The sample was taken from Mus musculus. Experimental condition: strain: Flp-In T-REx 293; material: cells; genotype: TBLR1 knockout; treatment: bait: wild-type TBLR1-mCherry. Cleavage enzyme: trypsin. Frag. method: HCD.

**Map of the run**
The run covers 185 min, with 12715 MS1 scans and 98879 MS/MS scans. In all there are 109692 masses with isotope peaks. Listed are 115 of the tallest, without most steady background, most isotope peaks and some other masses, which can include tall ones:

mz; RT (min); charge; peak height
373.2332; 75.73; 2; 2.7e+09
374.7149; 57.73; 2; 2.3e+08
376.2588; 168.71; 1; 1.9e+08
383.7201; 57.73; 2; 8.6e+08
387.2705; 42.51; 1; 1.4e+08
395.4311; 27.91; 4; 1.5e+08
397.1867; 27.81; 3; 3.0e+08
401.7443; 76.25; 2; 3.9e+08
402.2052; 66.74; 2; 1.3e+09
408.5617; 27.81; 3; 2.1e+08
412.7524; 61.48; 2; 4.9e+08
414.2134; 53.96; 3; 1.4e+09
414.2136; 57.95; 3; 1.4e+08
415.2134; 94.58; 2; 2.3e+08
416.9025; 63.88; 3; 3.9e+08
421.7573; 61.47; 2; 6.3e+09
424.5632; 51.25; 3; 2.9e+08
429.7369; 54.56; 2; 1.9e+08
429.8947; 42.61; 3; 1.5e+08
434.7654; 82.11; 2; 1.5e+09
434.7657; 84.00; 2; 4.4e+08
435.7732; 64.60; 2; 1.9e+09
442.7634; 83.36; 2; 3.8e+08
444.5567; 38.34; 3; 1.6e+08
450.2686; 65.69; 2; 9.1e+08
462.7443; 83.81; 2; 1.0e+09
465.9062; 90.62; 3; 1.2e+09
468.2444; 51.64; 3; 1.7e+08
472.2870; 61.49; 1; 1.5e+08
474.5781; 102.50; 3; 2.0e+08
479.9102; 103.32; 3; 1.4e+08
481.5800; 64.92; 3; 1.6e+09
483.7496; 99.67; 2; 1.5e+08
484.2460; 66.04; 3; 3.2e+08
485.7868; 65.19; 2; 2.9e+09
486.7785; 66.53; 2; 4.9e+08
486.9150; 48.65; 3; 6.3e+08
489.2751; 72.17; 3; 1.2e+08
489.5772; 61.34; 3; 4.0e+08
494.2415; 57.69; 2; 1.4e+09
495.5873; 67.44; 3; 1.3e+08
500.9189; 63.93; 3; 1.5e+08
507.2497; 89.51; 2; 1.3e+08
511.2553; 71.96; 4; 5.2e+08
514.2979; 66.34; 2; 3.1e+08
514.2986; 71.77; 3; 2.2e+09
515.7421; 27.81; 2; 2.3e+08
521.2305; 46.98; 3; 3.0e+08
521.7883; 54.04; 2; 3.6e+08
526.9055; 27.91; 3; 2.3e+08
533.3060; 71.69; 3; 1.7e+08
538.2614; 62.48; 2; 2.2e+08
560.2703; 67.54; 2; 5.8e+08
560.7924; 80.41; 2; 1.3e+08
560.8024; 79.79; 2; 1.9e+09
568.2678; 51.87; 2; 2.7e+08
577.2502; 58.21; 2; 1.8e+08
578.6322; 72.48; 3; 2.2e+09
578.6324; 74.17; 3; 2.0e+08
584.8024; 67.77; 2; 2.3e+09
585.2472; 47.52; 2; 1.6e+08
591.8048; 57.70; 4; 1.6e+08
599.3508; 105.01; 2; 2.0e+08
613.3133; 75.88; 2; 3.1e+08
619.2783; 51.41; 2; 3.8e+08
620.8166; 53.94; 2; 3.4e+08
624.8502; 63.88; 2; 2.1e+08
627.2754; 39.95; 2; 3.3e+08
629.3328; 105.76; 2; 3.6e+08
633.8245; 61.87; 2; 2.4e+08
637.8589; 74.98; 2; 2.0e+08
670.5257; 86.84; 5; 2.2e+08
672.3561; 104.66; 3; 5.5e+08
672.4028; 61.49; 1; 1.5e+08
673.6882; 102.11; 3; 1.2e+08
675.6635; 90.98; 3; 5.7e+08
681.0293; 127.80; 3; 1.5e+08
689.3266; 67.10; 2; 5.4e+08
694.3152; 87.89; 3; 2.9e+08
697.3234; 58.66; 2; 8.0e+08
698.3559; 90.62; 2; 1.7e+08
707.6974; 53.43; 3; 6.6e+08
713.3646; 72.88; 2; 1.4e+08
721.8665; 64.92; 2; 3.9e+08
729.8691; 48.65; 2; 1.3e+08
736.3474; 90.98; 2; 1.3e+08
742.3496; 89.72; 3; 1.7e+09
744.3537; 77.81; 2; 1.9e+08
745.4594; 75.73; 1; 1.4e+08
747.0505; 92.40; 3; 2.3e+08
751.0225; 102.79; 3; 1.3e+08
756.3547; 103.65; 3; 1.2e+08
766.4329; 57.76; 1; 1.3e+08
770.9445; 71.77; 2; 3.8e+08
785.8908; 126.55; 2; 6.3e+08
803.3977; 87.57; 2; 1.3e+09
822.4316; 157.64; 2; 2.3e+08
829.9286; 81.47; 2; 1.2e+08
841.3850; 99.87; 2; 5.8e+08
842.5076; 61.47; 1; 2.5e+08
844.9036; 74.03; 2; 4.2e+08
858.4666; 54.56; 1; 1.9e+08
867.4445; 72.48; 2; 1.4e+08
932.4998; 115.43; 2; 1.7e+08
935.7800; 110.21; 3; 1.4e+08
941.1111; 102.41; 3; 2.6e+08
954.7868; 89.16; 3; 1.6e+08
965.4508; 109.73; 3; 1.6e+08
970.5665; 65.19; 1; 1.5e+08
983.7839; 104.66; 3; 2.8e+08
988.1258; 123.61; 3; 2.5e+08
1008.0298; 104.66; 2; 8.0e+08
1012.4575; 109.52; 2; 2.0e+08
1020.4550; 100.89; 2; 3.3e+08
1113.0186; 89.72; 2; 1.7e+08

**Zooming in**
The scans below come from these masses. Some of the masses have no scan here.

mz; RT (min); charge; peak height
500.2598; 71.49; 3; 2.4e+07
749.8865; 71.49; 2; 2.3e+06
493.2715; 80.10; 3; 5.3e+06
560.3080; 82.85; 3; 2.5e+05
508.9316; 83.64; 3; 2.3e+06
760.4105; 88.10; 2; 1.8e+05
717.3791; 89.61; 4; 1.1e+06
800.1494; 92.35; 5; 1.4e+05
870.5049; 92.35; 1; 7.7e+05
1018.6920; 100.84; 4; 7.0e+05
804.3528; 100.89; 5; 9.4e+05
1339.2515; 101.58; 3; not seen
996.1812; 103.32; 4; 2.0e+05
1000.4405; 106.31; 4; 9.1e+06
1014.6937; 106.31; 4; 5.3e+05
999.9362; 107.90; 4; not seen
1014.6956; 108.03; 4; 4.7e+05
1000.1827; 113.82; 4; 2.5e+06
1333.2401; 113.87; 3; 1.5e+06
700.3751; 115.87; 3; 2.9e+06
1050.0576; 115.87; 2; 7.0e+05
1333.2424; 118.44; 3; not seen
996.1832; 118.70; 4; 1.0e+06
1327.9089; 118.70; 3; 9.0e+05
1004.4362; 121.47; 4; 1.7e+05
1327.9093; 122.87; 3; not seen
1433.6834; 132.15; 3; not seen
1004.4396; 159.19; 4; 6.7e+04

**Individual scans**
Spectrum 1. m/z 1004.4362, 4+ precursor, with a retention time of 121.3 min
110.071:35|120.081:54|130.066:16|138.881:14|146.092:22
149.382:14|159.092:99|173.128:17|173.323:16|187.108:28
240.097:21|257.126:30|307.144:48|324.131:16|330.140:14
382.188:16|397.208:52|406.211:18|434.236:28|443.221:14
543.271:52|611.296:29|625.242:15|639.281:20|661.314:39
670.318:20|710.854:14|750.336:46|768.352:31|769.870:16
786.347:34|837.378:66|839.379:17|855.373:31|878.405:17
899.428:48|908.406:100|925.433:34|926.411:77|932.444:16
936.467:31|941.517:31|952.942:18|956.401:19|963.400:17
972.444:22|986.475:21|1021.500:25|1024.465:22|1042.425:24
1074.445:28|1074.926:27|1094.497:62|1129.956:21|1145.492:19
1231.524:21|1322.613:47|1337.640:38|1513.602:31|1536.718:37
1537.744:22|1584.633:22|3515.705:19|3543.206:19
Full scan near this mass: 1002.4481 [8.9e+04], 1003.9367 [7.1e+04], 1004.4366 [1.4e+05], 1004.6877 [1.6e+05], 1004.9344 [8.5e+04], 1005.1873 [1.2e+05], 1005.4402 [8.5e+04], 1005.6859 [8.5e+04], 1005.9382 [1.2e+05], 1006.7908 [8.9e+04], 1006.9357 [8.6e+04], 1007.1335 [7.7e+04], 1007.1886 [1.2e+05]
Match: QQFPFHSAPALDVDWQSNNTFASC(+57.02)STDM(+15.99)C(+57.02)IHVC(+57.02)K
Probability correct: 40%
Other candidates: anything else, 60%
Peak assignments: 159.09 -> Imm-W, 926.41 -> b8-NH3, 1094.50 -> b10-NH3, 120.08 -> Imm-F, 397.21 -> int(PALD), 543.27 -> y4, 307.14 -> y2, 899.43 -> y7-CH4SO, 1322.61 -> b12-NH3, 661.31 -> b12-H2O²⁺, 1536.72 -> b14-NH3, 110.07 -> Imm-H, 925.43 -> b8-H2O, 855.37 -> b7-NH3, 1513.60 -> y12, 768.35 -> b6-NH3, 257.13 -> b2, 1074.45 -> y18²⁺, 1584.63 -> y13, 1129.96 -> y19-NH3²⁺, 1231.52 -> y20²⁺, 240.10 -> b2-NH3, 670.32 -> b12²⁺, 406.21 -> y3, 382.19 -> int(PFH), 625.24 -> y10-NH3²⁺, 710.85 -> b13-H2O²⁺, 330.14 -> int(QSN)

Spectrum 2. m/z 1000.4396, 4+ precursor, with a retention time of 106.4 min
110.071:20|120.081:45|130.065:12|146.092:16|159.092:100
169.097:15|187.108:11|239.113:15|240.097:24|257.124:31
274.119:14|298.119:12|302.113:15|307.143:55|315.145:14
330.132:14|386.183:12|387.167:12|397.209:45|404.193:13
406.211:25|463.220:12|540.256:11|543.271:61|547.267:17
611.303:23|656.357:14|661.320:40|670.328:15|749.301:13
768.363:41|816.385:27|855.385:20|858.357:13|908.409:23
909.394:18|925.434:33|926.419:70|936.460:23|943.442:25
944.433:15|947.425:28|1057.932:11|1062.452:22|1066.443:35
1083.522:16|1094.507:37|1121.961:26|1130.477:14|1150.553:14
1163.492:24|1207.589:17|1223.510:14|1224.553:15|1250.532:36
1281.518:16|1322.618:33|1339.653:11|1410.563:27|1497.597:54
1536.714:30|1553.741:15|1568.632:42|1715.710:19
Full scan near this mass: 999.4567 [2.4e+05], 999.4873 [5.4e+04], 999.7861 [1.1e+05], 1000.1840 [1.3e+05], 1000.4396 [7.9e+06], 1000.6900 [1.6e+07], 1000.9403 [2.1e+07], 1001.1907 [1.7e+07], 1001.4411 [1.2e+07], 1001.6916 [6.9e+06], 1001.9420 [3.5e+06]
Match: QQFPFHSAPALDVDWQSNNTFASC(+57.02)STDMC(+57.02)IHVC(+57.02)K
Probability correct: 99%
Peak assignments: 159.09 -> Imm-W, 926.42 -> b8-NH3, 543.27 -> y4, 307.14 -> y2, 1497.60 -> y12, 397.21 -> int(PALD), 120.08 -> Imm-F, 1568.63 -> y13, 768.36 -> b14-H2O²⁺, 661.32 -> b12-H2O²⁺, 1094.51 -> b10-NH3, 1250.53 -> y10, 1066.44 -> y18²⁺, 925.43 -> b8-H2O, 1322.62 -> b12-NH3, 257.12 -> b2, 1536.71 -> b14-NH3, 947.43 -> y7, 1410.56 -> y11, 816.39 -> y6, 1121.96 -> y19-NH3²⁺, 943.44 -> b8, 406.21 -> y3, 1163.49 -> y9, 240.10 -> b2-NH3, 611.30 -> int(PALDVD), 1062.45 -> y8, 855.39 -> b7-NH3, 110.07 -> Imm-H, 1715.71 -> y14, 1207.59 -> b11-NH3, 547.27 -> b10-H2O²⁺, 239.11 -> b2-H2O, 302.11 -> int(DW), 169.10 -> int(AP), 1553.74 -> b14, 670.33 -> b12²⁺, 315.15 -> int(WQ), 656.36 -> y5, 1223.51 -> y20²⁺, 274.12 -> int(DW-CO), 1130.48 -> y19²⁺, 330.13 -> int(DVD), 404.19 -> b3, 858.36 -> y14²⁺, 749.30 -> y12²⁺, 386.18 -> b3-H2O, 387.17 -> b3-NH3, 463.22 -> b8-H2O²⁺, 1057.93 -> y18-NH3²⁺, 540.26 -> int(PFHSA), 1339.65 -> b12

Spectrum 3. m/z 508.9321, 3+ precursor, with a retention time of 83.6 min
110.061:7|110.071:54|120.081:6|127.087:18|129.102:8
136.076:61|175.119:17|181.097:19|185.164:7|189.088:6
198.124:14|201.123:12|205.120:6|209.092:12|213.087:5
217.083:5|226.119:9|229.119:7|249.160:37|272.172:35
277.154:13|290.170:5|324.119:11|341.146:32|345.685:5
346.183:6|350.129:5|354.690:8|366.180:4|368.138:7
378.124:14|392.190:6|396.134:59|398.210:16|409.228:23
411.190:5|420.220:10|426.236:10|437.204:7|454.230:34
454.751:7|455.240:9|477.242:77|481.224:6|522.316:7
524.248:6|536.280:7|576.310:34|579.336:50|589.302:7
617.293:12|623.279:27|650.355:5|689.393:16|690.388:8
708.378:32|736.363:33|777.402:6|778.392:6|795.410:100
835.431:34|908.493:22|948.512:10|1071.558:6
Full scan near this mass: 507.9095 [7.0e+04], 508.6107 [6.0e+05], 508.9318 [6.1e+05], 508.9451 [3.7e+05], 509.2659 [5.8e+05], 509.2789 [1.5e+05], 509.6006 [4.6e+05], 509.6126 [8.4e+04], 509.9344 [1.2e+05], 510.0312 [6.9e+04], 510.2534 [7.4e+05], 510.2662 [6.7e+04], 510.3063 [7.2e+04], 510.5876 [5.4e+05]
Match: (+26.02)-QADLYISEGLHPR
Probability correct: 85%
Other candidates: anything else, 15%
Peak assignments: 795.41 -> y7, 136.08 -> Imm-Y, 110.07 -> Imm-H, 579.34 -> y5, 249.16 -> int(LY-CO), 272.17 -> y2, 454.23 -> b4, 708.38 -> y6, 341.15 -> b3, 409.23 -> y3, 908.49 -> y8, 127.09 -> a1, 175.12 -> y1, 398.21 -> y7²⁺, 198.12 -> a2, 277.15 -> int(LY), 209.09 -> b2-NH3, 201.12 -> int(IS), 617.29 -> b5, 324.12 -> b3-NH3, 426.24 -> a4, 226.12 -> b2, 354.69 -> y6²⁺, 229.12 -> int(DL), 437.20 -> b4-NH3, 454.75 -> y8²⁺, 589.30 -> a5, 536.28 -> y9²⁺, 522.32 -> y4, 777.40 -> y7-H2O, 189.09 -> int(SE-CO), 346.18 -> y6-NH3²⁺, 1071.56 -> y9, 205.12 -> y3²⁺, 217.08 -> int(SE), 290.17 -> y5²⁺, 345.69 -> y6-H2O²⁺

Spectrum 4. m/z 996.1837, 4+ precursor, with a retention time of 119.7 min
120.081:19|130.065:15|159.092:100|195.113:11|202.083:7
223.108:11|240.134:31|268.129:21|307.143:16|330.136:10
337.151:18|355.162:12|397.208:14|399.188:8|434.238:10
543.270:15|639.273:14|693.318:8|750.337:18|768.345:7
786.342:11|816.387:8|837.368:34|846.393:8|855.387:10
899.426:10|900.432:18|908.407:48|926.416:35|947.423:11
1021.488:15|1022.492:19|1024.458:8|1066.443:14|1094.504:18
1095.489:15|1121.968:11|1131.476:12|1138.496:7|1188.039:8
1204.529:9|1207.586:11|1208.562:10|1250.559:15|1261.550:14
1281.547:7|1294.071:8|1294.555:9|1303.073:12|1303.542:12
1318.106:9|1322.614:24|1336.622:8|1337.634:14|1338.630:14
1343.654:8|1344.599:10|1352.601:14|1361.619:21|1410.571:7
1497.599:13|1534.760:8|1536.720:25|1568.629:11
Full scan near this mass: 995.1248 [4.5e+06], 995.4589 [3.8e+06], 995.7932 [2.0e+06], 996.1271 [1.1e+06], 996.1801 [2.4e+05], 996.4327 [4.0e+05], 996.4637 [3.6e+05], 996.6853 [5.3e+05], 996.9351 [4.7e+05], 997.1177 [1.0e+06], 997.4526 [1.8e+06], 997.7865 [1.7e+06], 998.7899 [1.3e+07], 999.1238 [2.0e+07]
Compared with scan 2, the neutral mass is about 17.02 Da lighter. Shared peaks include scan 2's y2, y4, y6, y7, y11, y12, y13 and y18²⁺. Shifted by that mass: scan 2's b8 to 926.42, b12 to 1322.61, b14 to 1536.72.
Match: (-17.03)-QQFPFHSAPALDVDWQSNNTFASC(+57.02)STDMC(+57.02)IHVC(+57.02)K
Probability correct: 90%
Peak assignments: 159.09 -> Imm-W, 908.41 -> b8-H2O, 926.42 -> b8, 837.37 -> b7-H2O, 240.13 -> int(APA), 1536.72 -> b14, 1322.61 -> b12, 120.08 -> Imm-F, 1094.50 -> b10, 750.34 -> b6-H2O, 307.14 -> y2, 543.27 -> y4, 397.21 -> int(PALD), 1066.44 -> y18²⁺, 1497.60 -> y12, 947.42 -> y7, 1207.59 -> b11, 1568.63 -> y13, 855.39 -> b7, 816.39 -> y6, 202.08 -> int(SN), 1410.57 -> y11, 768.35 -> b6

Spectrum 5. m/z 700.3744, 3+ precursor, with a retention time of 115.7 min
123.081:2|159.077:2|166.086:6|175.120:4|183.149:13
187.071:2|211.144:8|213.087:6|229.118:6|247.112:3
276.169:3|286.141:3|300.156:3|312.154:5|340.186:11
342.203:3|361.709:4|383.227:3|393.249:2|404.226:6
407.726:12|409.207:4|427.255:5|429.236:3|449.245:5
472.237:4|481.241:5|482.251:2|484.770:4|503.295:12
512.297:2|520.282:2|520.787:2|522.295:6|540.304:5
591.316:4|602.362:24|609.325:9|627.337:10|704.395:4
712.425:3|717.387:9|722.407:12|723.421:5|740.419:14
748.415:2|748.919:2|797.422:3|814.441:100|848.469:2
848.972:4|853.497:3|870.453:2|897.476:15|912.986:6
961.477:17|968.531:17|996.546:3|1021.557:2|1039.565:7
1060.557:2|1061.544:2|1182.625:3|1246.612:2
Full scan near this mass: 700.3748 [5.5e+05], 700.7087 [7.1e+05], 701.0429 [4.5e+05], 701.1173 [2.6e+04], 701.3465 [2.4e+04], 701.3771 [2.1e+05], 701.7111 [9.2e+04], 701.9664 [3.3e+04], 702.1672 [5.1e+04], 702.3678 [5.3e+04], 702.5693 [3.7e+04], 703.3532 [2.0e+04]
Match: PIESLSLIDAVM(+15.99)PDVVQTR
Probability correct: 99%
Peak assignments: 814.44 -> y7, 602.36 -> y5, 961.48 -> y8, 968.53 -> b9, 897.48 -> y8-CH4SO, 740.42 -> b7, 183.15 -> a2, 722.41 -> b7-H2O, 407.73 -> y7²⁺, 503.30 -> y4, 340.19 -> b3, 627.34 -> b6, 609.33 -> b6-H2O, 717.39 -> y6, 211.14 -> b2, 1039.57 -> b10, 404.23 -> y3, 213.09 -> int(PD), 522.30 -> b5-H2O, 229.12 -> int(ID), 449.25 -> y8-CH4SO²⁺, 481.24 -> y8²⁺, 540.30 -> b5, 312.15 -> int(PDV), 472.24 -> y8-H2O²⁺, 409.21 -> b4-H2O, 175.12 -> y1, 853.50 -> b8, 286.14 -> int(DAV), 797.42 -> y7-NH3, 247.11 -> int(VM(+15.99)), 712.43 -> a7, 996.55 -> y9-CH4SO, 300.16 -> int(IDA), 276.17 -> y2, 342.20 -> int(LID), 429.24 -> int(SLID), 1021.56 -> b10-H2O, 1246.61 -> y11, 159.08 -> int(DA-CO), 187.07 -> int(DA), 1060.56 -> y9

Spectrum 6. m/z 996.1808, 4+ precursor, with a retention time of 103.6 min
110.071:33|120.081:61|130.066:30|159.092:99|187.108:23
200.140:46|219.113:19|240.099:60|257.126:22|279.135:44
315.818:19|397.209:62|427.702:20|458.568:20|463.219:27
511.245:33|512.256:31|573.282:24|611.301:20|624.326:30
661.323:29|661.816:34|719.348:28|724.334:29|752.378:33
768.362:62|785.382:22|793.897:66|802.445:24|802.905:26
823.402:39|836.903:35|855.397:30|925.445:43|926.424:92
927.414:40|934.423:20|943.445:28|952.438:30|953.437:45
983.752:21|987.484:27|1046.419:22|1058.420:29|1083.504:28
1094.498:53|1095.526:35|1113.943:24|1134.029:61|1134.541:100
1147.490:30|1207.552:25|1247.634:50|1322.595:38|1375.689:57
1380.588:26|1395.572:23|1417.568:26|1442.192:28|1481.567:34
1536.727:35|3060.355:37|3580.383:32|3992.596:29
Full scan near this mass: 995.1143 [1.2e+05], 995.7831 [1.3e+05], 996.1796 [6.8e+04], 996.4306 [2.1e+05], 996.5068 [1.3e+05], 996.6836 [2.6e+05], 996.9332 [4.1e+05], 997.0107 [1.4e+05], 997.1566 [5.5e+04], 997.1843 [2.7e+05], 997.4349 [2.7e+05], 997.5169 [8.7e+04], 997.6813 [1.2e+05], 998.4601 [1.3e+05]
Match: unidentified

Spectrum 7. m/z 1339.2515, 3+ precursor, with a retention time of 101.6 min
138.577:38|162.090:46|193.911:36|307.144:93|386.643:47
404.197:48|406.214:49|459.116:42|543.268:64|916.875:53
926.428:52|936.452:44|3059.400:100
Match: QQFPFHSAPALDVDWQSNNTFASC(+57.02)STDM(+15.99)C(+57.02)IHVC(+57.02)K isolated at M+1
Probability correct: 50%
Other candidates: anything else, 50%
Peak assignments: 307.14 -> y2, 543.27 -> y4, 916.88 -> y15²⁺, 926.43 -> b8-NH3, 406.21 -> y3, 404.20 -> b3

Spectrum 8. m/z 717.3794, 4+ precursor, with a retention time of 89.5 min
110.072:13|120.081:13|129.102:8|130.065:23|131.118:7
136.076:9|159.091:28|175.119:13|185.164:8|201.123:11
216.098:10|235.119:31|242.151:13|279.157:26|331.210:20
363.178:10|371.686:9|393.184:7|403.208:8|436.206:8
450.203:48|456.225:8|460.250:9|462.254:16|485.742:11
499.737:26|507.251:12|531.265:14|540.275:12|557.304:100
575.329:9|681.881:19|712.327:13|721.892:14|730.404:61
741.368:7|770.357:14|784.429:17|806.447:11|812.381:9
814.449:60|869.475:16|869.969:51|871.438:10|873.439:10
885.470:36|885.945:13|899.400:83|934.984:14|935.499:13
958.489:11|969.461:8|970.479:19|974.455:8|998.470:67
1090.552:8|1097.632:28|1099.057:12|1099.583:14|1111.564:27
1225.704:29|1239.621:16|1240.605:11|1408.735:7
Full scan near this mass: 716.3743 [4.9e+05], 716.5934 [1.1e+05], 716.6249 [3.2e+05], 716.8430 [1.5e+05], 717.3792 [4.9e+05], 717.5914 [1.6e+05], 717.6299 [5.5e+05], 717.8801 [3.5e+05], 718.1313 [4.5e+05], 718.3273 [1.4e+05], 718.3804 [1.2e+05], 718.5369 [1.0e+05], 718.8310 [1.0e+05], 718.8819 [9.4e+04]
Match: SPNREWEVLQPAPHQVITNLPEGVR
Probability correct: 99%
Peak assignments: 557.30 -> y5, 899.40 -> b7, 998.47 -> b8, 730.40 -> y13²⁺, 814.45 -> y15²⁺, 869.97 -> y16-NH3²⁺, 450.20 -> b7²⁺, 885.47 -> y8, 235.12 -> int(PH), 1225.70 -> y11, 1097.63 -> y10, 159.09 -> Imm-W, 1111.56 -> b9, 499.74 -> b8²⁺, 279.16 -> y5²⁺, 331.21 -> y3, 681.88 -> y12²⁺, 970.48 -> a8, 784.43 -> y7, 1239.62 -> b10, 869.48 -> y16-H2O²⁺, 934.98 -> b16²⁺, 721.89 -> y13-NH3²⁺, 531.27 -> int(PAPHQ), 770.36 -> b6, 242.15 -> int(LQ), 110.07 -> Imm-H, 175.12 -> y1, 1099.06 -> b19²⁺, 540.28 -> y5-NH3, 363.18 -> int(PHQ), 216.10 -> int(TN), 460.25 -> y4, 575.33 -> int(PHQVI), 403.21 -> int(PAPH), 1090.55 -> b19-NH3²⁺

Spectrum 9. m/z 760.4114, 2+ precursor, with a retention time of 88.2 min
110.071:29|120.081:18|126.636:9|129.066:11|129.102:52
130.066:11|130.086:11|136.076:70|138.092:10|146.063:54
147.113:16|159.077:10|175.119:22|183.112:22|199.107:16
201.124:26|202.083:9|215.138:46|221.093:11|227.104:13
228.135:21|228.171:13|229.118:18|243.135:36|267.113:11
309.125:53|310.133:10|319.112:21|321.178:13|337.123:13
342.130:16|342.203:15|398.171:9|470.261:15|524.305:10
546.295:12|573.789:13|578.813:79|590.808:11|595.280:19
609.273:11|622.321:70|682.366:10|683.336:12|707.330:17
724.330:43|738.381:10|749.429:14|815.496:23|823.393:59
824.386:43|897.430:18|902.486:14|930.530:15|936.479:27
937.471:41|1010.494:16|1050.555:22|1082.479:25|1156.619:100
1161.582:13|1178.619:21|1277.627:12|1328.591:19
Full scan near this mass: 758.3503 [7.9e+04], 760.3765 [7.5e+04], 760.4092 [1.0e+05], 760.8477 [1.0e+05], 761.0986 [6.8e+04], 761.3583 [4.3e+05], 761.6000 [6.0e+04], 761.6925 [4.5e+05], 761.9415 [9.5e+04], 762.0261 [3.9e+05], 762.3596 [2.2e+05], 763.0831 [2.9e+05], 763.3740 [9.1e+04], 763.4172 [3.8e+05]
Match: (+42.01)-SIVQIIYDENRK
Probability correct: 35%
Other candidates: (+42.01)-SLVQIIYDENRK, 35%; anything else, 30%
I/L variants: identical fragment masses.
Peak assignments under the best match: 136.08 -> Imm-Y, 129.10 -> y1-H2O, 215.14 -> a2, 824.39 -> y6, 937.47 -> y7, 243.14 -> b2, 1050.56 -> y8, 1178.62 -> y9, 147.11 -> y1, 470.26 -> b4, 342.20 -> b3, 1161.58 -> y9-NH3, 546.30 -> y4, 130.09 -> y1-NH3

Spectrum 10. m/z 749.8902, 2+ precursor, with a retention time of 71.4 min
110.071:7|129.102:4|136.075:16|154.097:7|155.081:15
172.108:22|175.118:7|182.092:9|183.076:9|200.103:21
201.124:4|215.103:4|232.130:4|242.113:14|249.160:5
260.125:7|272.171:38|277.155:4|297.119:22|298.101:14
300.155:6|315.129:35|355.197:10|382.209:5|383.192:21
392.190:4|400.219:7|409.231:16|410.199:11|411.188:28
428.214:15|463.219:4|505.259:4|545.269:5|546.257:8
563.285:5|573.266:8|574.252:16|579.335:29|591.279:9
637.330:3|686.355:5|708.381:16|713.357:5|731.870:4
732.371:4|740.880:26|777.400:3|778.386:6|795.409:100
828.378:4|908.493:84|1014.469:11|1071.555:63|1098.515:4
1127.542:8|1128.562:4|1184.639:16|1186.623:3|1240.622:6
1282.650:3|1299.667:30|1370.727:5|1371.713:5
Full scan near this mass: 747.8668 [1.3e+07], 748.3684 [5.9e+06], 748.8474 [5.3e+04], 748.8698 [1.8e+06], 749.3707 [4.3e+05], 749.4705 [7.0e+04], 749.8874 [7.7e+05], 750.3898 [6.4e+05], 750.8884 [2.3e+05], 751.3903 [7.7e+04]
Against scan 3, the neutral mass is about 26.01 Da lighter. The peaks in common include that scan's y1, y2, y3, y5, y6, y7, y8 and y9. Shifted by that mass: scan 3's b3 to 315.13, b4 to 428.21, b5 to 591.28.
Match: QADLYISEGLHPR
Probability correct: 90%
Peak assignments: 795.41 -> y7, 908.49 -> y8, 1071.56 -> y9, 272.17 -> y2, 315.13 -> b3, 1299.67 -> y11, 579.34 -> y5, 411.19 -> b4-NH3, 740.88 -> p-H2O²⁺, 297.12 -> b3-H2O, 172.11 -> a2, 200.10 -> b2, 136.08 -> Imm-Y, 574.25 -> b5-NH3, 1184.64 -> y10, 708.38 -> y6, 409.23 -> y3, 428.21 -> b4, 298.10 -> b3-NH3, 410.20 -> b4-H2O, 591.28 -> b5, 182.09 -> b2-H2O, 183.08 -> b2-NH3, 573.27 -> b5-H2O, 175.12 -> y1, 400.22 -> a4, 110.07 -> Imm-H, 300.16 -> int(ADL), 778.39 -> y7-NH3, 249.16 -> int(LY-CO), 563.29 -> a5, 686.36 -> b6-H2O, 277.16 -> int(LY), 463.22 -> int(ADLY), 201.12 -> int(IS), 1282.65 -> y11-NH3, 777.40 -> y7-H2O

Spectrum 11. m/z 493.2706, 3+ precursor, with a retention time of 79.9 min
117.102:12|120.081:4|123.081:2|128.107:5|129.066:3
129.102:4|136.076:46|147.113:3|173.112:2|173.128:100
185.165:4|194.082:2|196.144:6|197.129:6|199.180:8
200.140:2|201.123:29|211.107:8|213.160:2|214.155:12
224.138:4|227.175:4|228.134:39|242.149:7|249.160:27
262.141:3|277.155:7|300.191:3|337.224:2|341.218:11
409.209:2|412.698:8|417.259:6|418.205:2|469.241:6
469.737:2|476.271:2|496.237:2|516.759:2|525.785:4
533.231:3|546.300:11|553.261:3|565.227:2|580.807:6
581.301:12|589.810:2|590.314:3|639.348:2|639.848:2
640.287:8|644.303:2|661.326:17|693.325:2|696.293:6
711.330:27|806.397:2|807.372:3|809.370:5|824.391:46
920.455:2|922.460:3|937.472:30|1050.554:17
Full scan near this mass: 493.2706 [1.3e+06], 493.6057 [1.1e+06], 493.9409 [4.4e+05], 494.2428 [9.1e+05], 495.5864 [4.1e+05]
Match: SIVQIIYDENRK
Probability correct: 50%
Other candidates: SLVQIIYDENRK, 50%
I/L variants: identical fragment masses.
Peak assignments under the best match: 173.13 -> a2, 136.08 -> Imm-Y, 824.39 -> y6, 228.13 -> int(VQ), 937.47 -> y7, 201.12 -> b2, 661.33 -> y5, 1050.55 -> y8, 214.16 -> int(QI-CO), 581.30 -> y9-NH3²⁺, 546.30 -> y4, 341.22 -> int(IVQ), 412.70 -> y6²⁺, 199.18 -> int(II-CO), 242.15 -> int(QI), 580.81 -> y9-H2O²⁺, 469.24 -> y7²⁺, 417.26 -> y3, 525.79 -> y8²⁺, 129.10 -> y1-H2O, 185.17 -> int(IV-CO), 227.18 -> int(II), 590.31 -> y9²⁺ 13C, 147.11 -> y1, 807.37 -> y6-NH3, 300.19 -> b3, 920.46 -> y7-NH3, 639.85 -> y10²⁺ 13C, 639.35 -> y10²⁺, 589.81 -> y9²⁺, 644.30 -> y5-NH3, 213.16 -> int(IV), 200.14 -> int(VQ-CO)
Apparently also in the isolation window: YLASGSFDK, 2+, precursor 494.24. Ions: 262.14 -> y2, 277.16 -> b2, 409.21 -> y3, 496.24 -> y4, 553.26 -> y5, 711.33 -> y7

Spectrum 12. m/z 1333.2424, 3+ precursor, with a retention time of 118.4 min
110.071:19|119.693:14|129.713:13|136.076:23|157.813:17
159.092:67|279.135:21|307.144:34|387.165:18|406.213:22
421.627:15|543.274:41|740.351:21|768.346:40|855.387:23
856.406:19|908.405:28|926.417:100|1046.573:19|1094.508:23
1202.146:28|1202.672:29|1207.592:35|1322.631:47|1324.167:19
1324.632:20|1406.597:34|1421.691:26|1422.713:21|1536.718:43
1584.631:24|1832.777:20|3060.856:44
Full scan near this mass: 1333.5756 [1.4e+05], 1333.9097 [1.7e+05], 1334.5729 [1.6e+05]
Against scan 4, this peptide measures about 16.00 Da heavier. The peaks in common include that scan's b7, b8, b10, b11, b12, b14, y2 and y4. Moved by the same mass: scan 4's y13 to 1584.63.
Match: (-17.03)-QQFPFHSAPALDVDWQSNNTFASC(+57.02)STDM(+15.99)C(+57.02)IHVC(+57.02)K
Probability correct: 90%
Peak assignments: 926.42 -> b8, 159.09 -> Imm-W, 1322.63 -> b12, 1536.72 -> b14, 543.27 -> y4, 768.35 -> b6, 1207.59 -> b11, 307.14 -> y2, 908.41 -> b8-H2O, 1421.69 -> b13, 1584.63 -> y13, 855.39 -> b7, 1094.51 -> b10, 406.21 -> y3, 740.35 -> a6, 110.07 -> Imm-H, 387.17 -> b3

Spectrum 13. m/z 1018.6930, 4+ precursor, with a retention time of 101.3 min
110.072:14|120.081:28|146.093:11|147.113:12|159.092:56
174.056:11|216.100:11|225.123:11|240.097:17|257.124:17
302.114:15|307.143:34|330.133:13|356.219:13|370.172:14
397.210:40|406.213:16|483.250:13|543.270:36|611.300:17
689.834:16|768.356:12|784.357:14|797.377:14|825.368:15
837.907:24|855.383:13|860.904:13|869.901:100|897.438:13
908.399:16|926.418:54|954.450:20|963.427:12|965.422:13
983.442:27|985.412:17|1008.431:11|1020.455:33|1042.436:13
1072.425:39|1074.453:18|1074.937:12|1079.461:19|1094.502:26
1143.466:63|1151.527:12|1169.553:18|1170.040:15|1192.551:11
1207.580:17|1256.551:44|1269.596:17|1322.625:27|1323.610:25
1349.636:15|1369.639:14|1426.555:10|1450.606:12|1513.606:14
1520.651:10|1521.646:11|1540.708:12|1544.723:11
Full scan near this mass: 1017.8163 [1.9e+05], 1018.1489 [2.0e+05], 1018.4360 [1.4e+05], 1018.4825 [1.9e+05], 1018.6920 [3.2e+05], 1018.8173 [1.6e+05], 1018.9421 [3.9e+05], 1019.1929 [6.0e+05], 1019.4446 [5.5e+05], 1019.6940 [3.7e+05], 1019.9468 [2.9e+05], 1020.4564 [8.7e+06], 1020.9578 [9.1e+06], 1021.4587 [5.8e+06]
Match: QQFPFHSAPALDVD(+57.02)WQSNNTFASC(+57.02)STDM(+15.99)C(+57.02)IHVC(+57.02)K
Probability correct: 20%
Other candidates: QQFPFH(+57.02)SAPALDVDWQSNNTFASC(+57.02)STDM(+15.99)C(+57.02)IHVC(+57.02)K, 5%; QQFPFHSAPALD(+57.02)VDWQSNNTFASC(+57.02)STDM(+15.99)C(+57.02)IHVC(+57.02)K, 5%; anything else, 70%
Same sequence; the site is what is uncertain.
Peak assignments under the best match: 159.09 -> Imm-W, 926.42 -> b8-NH3, 397.21 -> int(PALD), 543.27 -> y4, 307.14 -> y2, 120.08 -> Imm-F, 1322.63 -> b12-NH3, 1094.50 -> b10-NH3, 1323.61 -> b23²⁺, 954.45 -> b16-NH3²⁺, 1074.45 -> y18²⁺, 1207.58 -> b11-NH3, 240.10 -> b2-NH3, 257.12 -> b2, 406.21 -> y3, 110.07 -> Imm-H, 797.38 -> b14-NH3²⁺, 1513.61 -> y12, 855.38 -> b7-NH3, 1042.44 -> y18-CH4SO²⁺, 147.11 -> y1, 768.36 -> b6-NH3, 963.43 -> y7, 1426.56 -> y11

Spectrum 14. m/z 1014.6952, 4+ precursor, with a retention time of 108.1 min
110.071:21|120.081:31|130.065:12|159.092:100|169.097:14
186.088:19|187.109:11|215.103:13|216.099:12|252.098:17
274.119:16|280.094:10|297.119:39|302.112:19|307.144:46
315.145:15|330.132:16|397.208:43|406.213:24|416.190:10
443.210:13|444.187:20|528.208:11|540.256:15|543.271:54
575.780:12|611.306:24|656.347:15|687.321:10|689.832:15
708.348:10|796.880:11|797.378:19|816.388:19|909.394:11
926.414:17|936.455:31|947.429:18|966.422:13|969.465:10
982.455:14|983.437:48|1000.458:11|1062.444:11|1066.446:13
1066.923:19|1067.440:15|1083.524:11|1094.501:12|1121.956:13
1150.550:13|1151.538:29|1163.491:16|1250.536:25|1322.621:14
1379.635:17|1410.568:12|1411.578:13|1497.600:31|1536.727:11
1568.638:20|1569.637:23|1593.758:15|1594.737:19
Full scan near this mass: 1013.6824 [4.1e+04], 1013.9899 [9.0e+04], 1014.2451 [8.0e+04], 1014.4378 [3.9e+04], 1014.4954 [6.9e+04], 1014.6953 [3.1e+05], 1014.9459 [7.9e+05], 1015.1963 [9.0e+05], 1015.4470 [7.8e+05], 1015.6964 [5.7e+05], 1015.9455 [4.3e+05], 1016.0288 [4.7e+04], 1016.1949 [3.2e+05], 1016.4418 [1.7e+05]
Match: no reliable match

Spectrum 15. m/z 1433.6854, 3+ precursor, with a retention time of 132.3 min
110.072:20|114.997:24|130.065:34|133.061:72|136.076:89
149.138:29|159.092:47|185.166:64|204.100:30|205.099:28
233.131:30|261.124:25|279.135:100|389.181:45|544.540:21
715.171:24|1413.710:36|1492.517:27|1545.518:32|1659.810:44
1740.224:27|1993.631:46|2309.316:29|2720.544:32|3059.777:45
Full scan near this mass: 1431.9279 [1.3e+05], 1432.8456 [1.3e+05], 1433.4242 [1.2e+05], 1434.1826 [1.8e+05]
Match: unidentified

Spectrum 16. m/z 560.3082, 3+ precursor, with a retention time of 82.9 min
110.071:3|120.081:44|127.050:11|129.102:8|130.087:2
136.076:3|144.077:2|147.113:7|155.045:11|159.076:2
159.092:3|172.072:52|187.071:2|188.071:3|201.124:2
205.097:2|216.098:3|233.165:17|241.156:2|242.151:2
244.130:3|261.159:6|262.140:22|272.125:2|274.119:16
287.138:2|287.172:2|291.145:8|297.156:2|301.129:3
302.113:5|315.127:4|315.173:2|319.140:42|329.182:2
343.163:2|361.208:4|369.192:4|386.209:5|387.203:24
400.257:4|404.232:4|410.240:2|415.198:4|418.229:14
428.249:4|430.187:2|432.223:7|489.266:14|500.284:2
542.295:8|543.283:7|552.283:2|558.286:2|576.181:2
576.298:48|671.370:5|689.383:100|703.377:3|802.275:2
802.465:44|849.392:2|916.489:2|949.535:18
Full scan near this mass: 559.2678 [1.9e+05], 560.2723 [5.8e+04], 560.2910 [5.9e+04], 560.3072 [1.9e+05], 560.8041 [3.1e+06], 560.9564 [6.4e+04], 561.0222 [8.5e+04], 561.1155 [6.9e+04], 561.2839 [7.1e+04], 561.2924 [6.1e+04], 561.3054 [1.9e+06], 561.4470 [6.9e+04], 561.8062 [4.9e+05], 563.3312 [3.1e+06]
Match: WNKKGNFILSAGVDK isolated at M+2
Probability correct: 50%
Other candidates: WN(+0.98)KKGNFILSAGVDK isolated at M+1, 30%; WNKKGN(+0.98)FILSAGVDK isolated at M+1, 10%
Deamidation and a 13C precursor both add about 1 Da.
Peak assignments under the best match: 689.38 -> y7, 172.07 -> int(GN), 576.30 -> y6, 802.47 -> y8, 120.08 -> Imm-F, 319.14 -> int(GNF), 262.14 -> y2, 949.54 -> y9, 233.17 -> int(FI-CO), 418.23 -> y4, 489.27 -> y5, 129.10 -> y1-H2O, 432.22 -> int(GNFI), 147.11 -> y1, 261.16 -> int(FI), 671.37 -> y7-H2O, 361.21 -> y3, 159.09 -> Imm-W, 301.13 -> b2, 216.10 -> int(SAG), 244.13 -> y2-H2O, 329.18 -> int(LSAG), 130.09 -> y1-NH3, 159.08 -> int(SA), 144.08 -> int(GN-CO), 201.12 -> int(LS), 272.13 -> int(GVD), 558.29 -> y6-H2O, 343.16 -> int(AGVD)

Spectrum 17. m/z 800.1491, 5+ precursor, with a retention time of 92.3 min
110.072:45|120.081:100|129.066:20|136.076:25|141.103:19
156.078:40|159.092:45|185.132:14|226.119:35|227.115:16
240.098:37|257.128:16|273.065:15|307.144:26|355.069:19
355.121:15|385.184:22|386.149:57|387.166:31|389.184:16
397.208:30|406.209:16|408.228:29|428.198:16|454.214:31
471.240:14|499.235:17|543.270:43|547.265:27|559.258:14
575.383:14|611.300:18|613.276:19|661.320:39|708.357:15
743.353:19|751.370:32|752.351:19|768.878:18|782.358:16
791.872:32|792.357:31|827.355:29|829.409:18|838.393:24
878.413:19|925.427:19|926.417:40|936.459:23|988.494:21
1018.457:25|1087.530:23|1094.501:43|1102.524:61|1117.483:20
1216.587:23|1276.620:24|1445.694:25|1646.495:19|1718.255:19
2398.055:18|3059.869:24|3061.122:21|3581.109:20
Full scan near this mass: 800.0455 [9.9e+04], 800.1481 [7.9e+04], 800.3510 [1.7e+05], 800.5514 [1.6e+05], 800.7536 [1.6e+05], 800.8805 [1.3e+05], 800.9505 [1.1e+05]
Match: no peptide assigned

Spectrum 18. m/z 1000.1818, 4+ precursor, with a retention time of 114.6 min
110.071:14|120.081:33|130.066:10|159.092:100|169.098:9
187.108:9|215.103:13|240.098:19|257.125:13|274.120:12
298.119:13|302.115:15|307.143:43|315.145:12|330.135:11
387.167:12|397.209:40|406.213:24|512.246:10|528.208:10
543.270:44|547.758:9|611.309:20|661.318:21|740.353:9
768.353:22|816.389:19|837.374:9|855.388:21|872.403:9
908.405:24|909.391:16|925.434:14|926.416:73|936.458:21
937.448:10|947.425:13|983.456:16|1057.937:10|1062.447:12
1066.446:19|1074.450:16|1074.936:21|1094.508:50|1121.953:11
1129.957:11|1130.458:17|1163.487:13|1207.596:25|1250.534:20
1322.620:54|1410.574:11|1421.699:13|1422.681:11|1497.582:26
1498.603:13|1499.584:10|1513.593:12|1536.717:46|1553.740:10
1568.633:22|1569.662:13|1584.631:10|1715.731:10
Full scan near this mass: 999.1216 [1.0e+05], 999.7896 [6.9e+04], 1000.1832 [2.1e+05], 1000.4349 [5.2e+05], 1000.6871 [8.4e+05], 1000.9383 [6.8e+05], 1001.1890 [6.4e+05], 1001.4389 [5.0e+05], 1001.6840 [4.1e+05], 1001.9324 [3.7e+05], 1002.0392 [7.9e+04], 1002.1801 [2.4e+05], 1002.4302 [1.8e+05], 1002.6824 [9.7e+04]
Same neutral mass as scan 12, in a different charge state, but 4 min earlier. A modification may sit on another residue here, which would move the fragments between the two sites. Recurring here: scan 12's b10, b11, b12, b13, b14, y2, y3 and y4.
Match: (-17.03)-QQFPFHSAPALDVDW(+15.99)QSNNTFASC(+57.02)STDMC(+57.02)IHVC(+57.02)K
Probability correct: 99%
Peak assignments: 159.09 -> Imm-W, 926.42 -> b8, 1322.62 -> b12, 1094.51 -> b10, 1536.72 -> b14, 543.27 -> y4, 307.14 -> y2, 397.21 -> int(PALD), 120.08 -> Imm-F, 1497.58 -> y12, 1207.60 -> b11, 406.21 -> y3, 908.41 -> b8-H2O, 1568.63 -> y13, 768.35 -> b6, 855.39 -> b7, 1250.53 -> y10, 611.31 -> int(PALDVD), 1066.45 -> y18²⁺, 816.39 -> y6, 240.10 -> b2, 1130.46 -> y19²⁺, 909.39 -> b8-NH3, 110.07 -> Imm-H, 947.43 -> y7, 215.10 -> int(DV), 1421.70 -> b13, 1163.49 -> y9, 274.12 -> int(C(+57.02)I), 387.17 -> b3, 1062.45 -> y8, 1121.95 -> y19-NH3²⁺, 1410.57 -> y11, 1057.94 -> y18-NH3²⁺, 1715.73 -> y14, 512.25 -> b9²⁺, 169.10 -> int(AP), 740.35 -> a6, 837.37 -> b7-H2O, 187.11 -> int(DV-CO), 547.76 -> b10²⁺

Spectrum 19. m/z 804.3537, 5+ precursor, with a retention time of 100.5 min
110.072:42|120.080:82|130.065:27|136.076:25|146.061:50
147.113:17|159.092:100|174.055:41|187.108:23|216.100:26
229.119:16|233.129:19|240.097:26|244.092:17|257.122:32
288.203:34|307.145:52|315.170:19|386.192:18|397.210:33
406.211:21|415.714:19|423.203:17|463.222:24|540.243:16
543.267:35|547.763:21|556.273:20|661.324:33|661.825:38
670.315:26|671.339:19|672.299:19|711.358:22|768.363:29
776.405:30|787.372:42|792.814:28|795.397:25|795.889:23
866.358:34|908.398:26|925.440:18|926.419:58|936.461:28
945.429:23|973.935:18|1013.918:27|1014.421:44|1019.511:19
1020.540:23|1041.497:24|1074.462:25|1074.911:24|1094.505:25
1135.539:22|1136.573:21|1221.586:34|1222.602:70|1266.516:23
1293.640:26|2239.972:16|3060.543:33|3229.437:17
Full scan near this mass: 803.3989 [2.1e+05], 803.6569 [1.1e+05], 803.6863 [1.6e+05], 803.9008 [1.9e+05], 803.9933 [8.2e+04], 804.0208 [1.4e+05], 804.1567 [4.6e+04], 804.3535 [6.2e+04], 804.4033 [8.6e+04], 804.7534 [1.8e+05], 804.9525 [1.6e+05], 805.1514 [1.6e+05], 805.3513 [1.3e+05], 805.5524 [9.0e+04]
Match: QQFPFHSAPALDVDWQSNNTFASC(+57.02)STDM(+15.99)C(+57.02)IHVC(+57.02)K isolated at M+3
Probability correct: 65%
Other candidates: QQFPFHSAPALDVDWQSNN(+0.98)TFASC(+57.02)STDM(+15.99)C(+57.02)IHVC(+57.02)K isolated at M+2, 10%; QQFPFHSAPALDVDWQSN(+0.98)NTFASC(+57.02)STDM(+15.99)C(+57.02)IHVC(+57.02)K isolated at M+2, 10%
Deamidation and a 13C precursor both add about 1 Da.
Peak assignments under the best match: 159.09 -> Imm-W, 120.08 -> Imm-F, 926.42 -> b8-NH3, 307.15 -> y2, 110.07 -> Imm-H, 661.83 -> b12-NH3²⁺, 543.27 -> y4, 866.36 -> y14²⁺, 397.21 -> int(PALD), 661.32 -> b12-H2O²⁺, 257.12 -> b2, 768.36 -> b14-H2O²⁺, 792.81 -> y13²⁺, 216.10 -> int(QS), 670.32 -> b12²⁺, 240.10 -> b2-NH3, 1094.51 -> b10-NH3, 463.22 -> b8-H2O²⁺, 1266.52 -> y10, 711.36 -> b13-NH3²⁺, 547.76 -> b10-NH3²⁺, 406.21 -> y3, 556.27 -> b10²⁺, 925.44 -> b8-H2O, 147.11 -> y1, 229.12 -> int(LD)

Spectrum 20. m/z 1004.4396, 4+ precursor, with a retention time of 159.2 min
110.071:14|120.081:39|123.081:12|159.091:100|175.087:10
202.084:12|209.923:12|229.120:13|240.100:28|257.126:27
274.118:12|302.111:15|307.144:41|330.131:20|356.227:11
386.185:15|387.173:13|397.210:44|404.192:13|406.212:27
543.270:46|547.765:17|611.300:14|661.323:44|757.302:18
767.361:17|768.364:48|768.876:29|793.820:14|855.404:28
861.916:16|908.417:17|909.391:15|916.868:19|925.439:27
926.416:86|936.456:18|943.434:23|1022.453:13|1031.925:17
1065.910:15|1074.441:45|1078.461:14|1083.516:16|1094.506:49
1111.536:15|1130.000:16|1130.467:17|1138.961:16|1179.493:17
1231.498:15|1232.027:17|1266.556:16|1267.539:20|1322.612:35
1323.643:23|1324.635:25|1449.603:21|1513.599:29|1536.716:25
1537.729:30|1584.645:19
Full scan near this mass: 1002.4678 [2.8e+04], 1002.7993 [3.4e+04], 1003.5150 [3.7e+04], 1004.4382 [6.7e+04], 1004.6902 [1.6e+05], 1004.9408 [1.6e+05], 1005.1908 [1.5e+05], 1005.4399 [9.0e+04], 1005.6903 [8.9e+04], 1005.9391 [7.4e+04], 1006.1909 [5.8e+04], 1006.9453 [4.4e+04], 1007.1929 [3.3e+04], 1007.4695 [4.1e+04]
Relative to scan 2, the neutral mass is about 16.00 Da heavier. The peaks in common include that scan's b2, b3, b8, y2, y3 and y4. Shifted by that mass, divided by the ion's charge: that scan's y8 to 1078.46, y9 to 1179.49, y12 to 1513.60, y12²⁺ to 757.30, y13 to 1584.65.
Match: QQFPFHSAPALDVDWQSNNTFASC(+57.02)STDM(+15.99)C(+57.02)IHVC(+57.02)K
Probability correct: 90%
Peak assignments: 159.09 -> Imm-W, 926.42 -> b8-NH3, 1094.51 -> b10-NH3, 768.36 -> b14-H2O²⁺, 543.27 -> y4, 1074.44 -> y18²⁺, 397.21 -> int(PALD), 661.32 -> b12-H2O²⁺, 307.14 -> y2, 120.08 -> Imm-F, 1322.61 -> b12-NH3, 1537.73 -> b14-NH3 13C, 1513.60 -> y12, 240.10 -> b2-NH3, 925.44 -> b8-H2O, 257.13 -> b2, 406.21 -> y3, 1536.72 -> b14-NH3, 943.43 -> b8, 1449.60 -> y12-CH4SO, 330.13 -> int(DVD), 1584.65 -> y13, 916.87 -> y15²⁺, 757.30 -> y12²⁺, 767.36 -> b6-H2O, 547.77 -> b10-NH3²⁺, 1179.49 -> y9, 861.92 -> b15-NH3²⁺, 302.11 -> int(DW), 1231.50 -> y20²⁺, 1111.54 -> b10, 1065.91 -> y18-NH3²⁺, 386.19 -> b3-H2O, 611.30 -> int(PALDVD), 110.07 -> Imm-H, 1078.46 -> y8, 387.17 -> b3-NH3, 229.12 -> int(LD), 404.19 -> b3, 274.12 -> int(DW-CO), 202.08 -> int(SN)

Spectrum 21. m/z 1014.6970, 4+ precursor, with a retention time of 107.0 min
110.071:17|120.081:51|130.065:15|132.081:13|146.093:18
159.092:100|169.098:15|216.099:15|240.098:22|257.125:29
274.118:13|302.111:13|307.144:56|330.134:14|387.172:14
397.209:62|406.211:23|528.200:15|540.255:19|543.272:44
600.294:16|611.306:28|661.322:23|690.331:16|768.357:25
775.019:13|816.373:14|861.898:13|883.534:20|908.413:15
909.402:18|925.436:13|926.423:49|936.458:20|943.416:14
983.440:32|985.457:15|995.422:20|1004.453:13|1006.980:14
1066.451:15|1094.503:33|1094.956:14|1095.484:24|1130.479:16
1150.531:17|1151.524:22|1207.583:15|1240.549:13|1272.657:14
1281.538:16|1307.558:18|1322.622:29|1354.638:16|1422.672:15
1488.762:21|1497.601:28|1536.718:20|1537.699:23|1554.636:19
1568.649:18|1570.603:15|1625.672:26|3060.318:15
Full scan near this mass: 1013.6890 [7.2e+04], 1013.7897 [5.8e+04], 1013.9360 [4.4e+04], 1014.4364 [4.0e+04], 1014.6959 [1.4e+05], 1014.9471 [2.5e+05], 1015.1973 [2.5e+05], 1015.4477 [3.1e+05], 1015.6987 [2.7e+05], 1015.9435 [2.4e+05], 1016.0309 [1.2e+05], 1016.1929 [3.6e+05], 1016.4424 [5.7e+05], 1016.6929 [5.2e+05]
Match: QQFPFHSAPALDVDWQSNNTFASC(+57.02)STDMC(+57.02)IH(+57.02)VC(+57.02)K
Probability correct: 20%
Other candidates: QQFPFHSAPALDVDWQSNNTFASC(+57.02)STDM(+57.02)C(+57.02)IHVC(+57.02)K, 20%; anything else, 60%
Same sequence; the site is what is uncertain.
Peak assignments under the best match: 159.09 -> Imm-W, 397.21 -> int(PALD), 307.14 -> y2, 120.08 -> Imm-F, 926.42 -> b8-NH3, 1094.50 -> b10-NH3, 1322.62 -> b12-NH3, 257.13 -> b2, 611.31 -> int(PALDVD), 1625.67 -> y13, 768.36 -> b6-NH3, 661.32 -> b12-H2O²⁺, 406.21 -> y3, 240.10 -> b2-NH3, 1536.72 -> b14-NH3, 1554.64 -> y12, 540.26 -> int(PFHSA), 1307.56 -> y10, 110.07 -> Imm-H, 600.29 -> y4, 169.10 -> int(AP), 1207.58 -> b11-NH3, 216.10 -> int(QS), 1094.96 -> y18²⁺, 387.17 -> b3-NH3, 1004.45 -> y7, 925.44 -> b8-H2O, 861.90 -> b15-NH3²⁺

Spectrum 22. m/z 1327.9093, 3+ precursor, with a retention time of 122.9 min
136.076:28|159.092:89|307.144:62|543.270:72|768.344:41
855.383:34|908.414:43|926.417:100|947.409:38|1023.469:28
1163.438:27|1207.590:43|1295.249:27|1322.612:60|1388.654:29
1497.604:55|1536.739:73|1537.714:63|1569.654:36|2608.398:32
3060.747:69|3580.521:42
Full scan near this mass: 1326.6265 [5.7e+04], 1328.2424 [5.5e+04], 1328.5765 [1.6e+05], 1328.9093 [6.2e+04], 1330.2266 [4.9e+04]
The same neutral mass as scan 4, in a different charge state, but 3 min later. The peaks in common include scan 4's b8, b11, b12, b14, y2, y4, y7 and y12.
Match: (-17.03)-QQFPFHSAPALDVDWQSNNTFASC(+57.02)STDMC(+57.02)IHVC(+57.02)K
Probability correct: 90%
Peak assignments: 926.42 -> b8, 159.09 -> Imm-W, 1536.74 -> b14, 543.27 -> y4, 307.14 -> y2, 1322.61 -> b12, 1497.60 -> y12, 1207.59 -> b11, 908.41 -> b8-H2O, 768.34 -> b6, 947.41 -> y7, 855.38 -> b7, 1023.47 -> b9

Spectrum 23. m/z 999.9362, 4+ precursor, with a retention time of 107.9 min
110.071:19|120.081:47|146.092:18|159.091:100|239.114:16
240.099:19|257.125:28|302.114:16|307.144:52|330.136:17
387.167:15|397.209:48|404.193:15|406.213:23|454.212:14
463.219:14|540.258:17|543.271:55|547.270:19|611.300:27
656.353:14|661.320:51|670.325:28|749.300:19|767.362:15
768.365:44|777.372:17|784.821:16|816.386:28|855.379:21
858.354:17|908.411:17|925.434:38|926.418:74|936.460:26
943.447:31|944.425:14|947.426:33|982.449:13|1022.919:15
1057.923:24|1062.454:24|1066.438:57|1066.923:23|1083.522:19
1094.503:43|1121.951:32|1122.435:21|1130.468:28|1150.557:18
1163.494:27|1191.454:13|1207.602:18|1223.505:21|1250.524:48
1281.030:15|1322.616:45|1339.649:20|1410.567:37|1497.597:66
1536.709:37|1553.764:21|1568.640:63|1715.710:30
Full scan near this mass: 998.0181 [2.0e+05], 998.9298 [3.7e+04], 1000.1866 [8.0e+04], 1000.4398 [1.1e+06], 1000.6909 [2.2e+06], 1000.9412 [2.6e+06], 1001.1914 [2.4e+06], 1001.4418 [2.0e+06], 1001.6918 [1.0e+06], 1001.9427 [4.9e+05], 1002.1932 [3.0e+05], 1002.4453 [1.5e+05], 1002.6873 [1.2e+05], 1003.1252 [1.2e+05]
Match: unassigned

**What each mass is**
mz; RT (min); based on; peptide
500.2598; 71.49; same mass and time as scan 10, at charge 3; QADLYISEGLHPR
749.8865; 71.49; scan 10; QADLYISEGLHPR
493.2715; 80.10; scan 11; SIVQIIYDENRK (I or L uncertain)
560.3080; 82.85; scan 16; WNKKGNFILSAGVDK isolated at M+2 (uncertain)
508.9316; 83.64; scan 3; (+26.02)-QADLYISEGLHPR
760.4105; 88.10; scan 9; (+42.01)-SIVQIIYDENRK (only a guess)
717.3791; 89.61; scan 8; SPNREWEVLQPAPHQVITNLPEGVR
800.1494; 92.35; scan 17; unknown
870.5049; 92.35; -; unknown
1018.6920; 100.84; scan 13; QQFPFHSAPALDVD(+57.02)WQSNNTFASC(+57.02)STDM(+15.99)C(+57.02)IHVC(+57.02)K (only a guess)
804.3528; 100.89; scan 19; QQFPFHSAPALDVDWQSNNTFASC(+57.02)STDM(+15.99)C(+57.02)IHVC(+57.02)K isolated at M+3 (uncertain)
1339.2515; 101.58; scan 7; QQFPFHSAPALDVDWQSNNTFASC(+57.02)STDM(+15.99)C(+57.02)IHVC(+57.02)K isolated at M+1 (uncertain)
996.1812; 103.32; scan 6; unknown
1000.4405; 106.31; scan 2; QQFPFHSAPALDVDWQSNNTFASC(+57.02)STDMC(+57.02)IHVC(+57.02)K
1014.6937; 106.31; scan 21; QQFPFHSAPALDVDWQSNNTFASC(+57.02)STDMC(+57.02)IH(+57.02)VC(+57.02)K (only a guess)
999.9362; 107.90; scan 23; unknown
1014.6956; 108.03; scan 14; unknown
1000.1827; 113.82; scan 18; (-17.03)-QQFPFHSAPALDVDW(+15.99)QSNNTFASC(+57.02)STDMC(+57.02)IHVC(+57.02)K
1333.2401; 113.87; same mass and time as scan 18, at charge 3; (-17.03)-QQFPFHSAPALDVDW(+15.99)QSNNTFASC(+57.02)STDMC(+57.02)IHVC(+57.02)K
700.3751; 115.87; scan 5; PIESLSLIDAVM(+15.99)PDVVQTR
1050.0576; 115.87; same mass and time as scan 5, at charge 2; PIESLSLIDAVM(+15.99)PDVVQTR
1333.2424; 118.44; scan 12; (-17.03)-QQFPFHSAPALDVDWQSNNTFASC(+57.02)STDM(+15.99)C(+57.02)IHVC(+57.02)K
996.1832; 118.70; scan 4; (-17.03)-QQFPFHSAPALDVDWQSNNTFASC(+57.02)STDMC(+57.02)IHVC(+57.02)K
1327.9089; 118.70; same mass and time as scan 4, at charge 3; (-17.03)-QQFPFHSAPALDVDWQSNNTFASC(+57.02)STDMC(+57.02)IHVC(+57.02)K
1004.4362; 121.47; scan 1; QQFPFHSAPALDVDWQSNNTFASC(+57.02)STDM(+15.99)C(+57.02)IHVC(+57.02)K (only a guess)
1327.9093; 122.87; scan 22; (-17.03)-QQFPFHSAPALDVDWQSNNTFASC(+57.02)STDMC(+57.02)IHVC(+57.02)K
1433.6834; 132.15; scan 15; unknown
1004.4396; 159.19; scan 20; QQFPFHSAPALDVDWQSNNTFASC(+57.02)STDM(+15.99)C(+57.02)IHVC(+57.02)K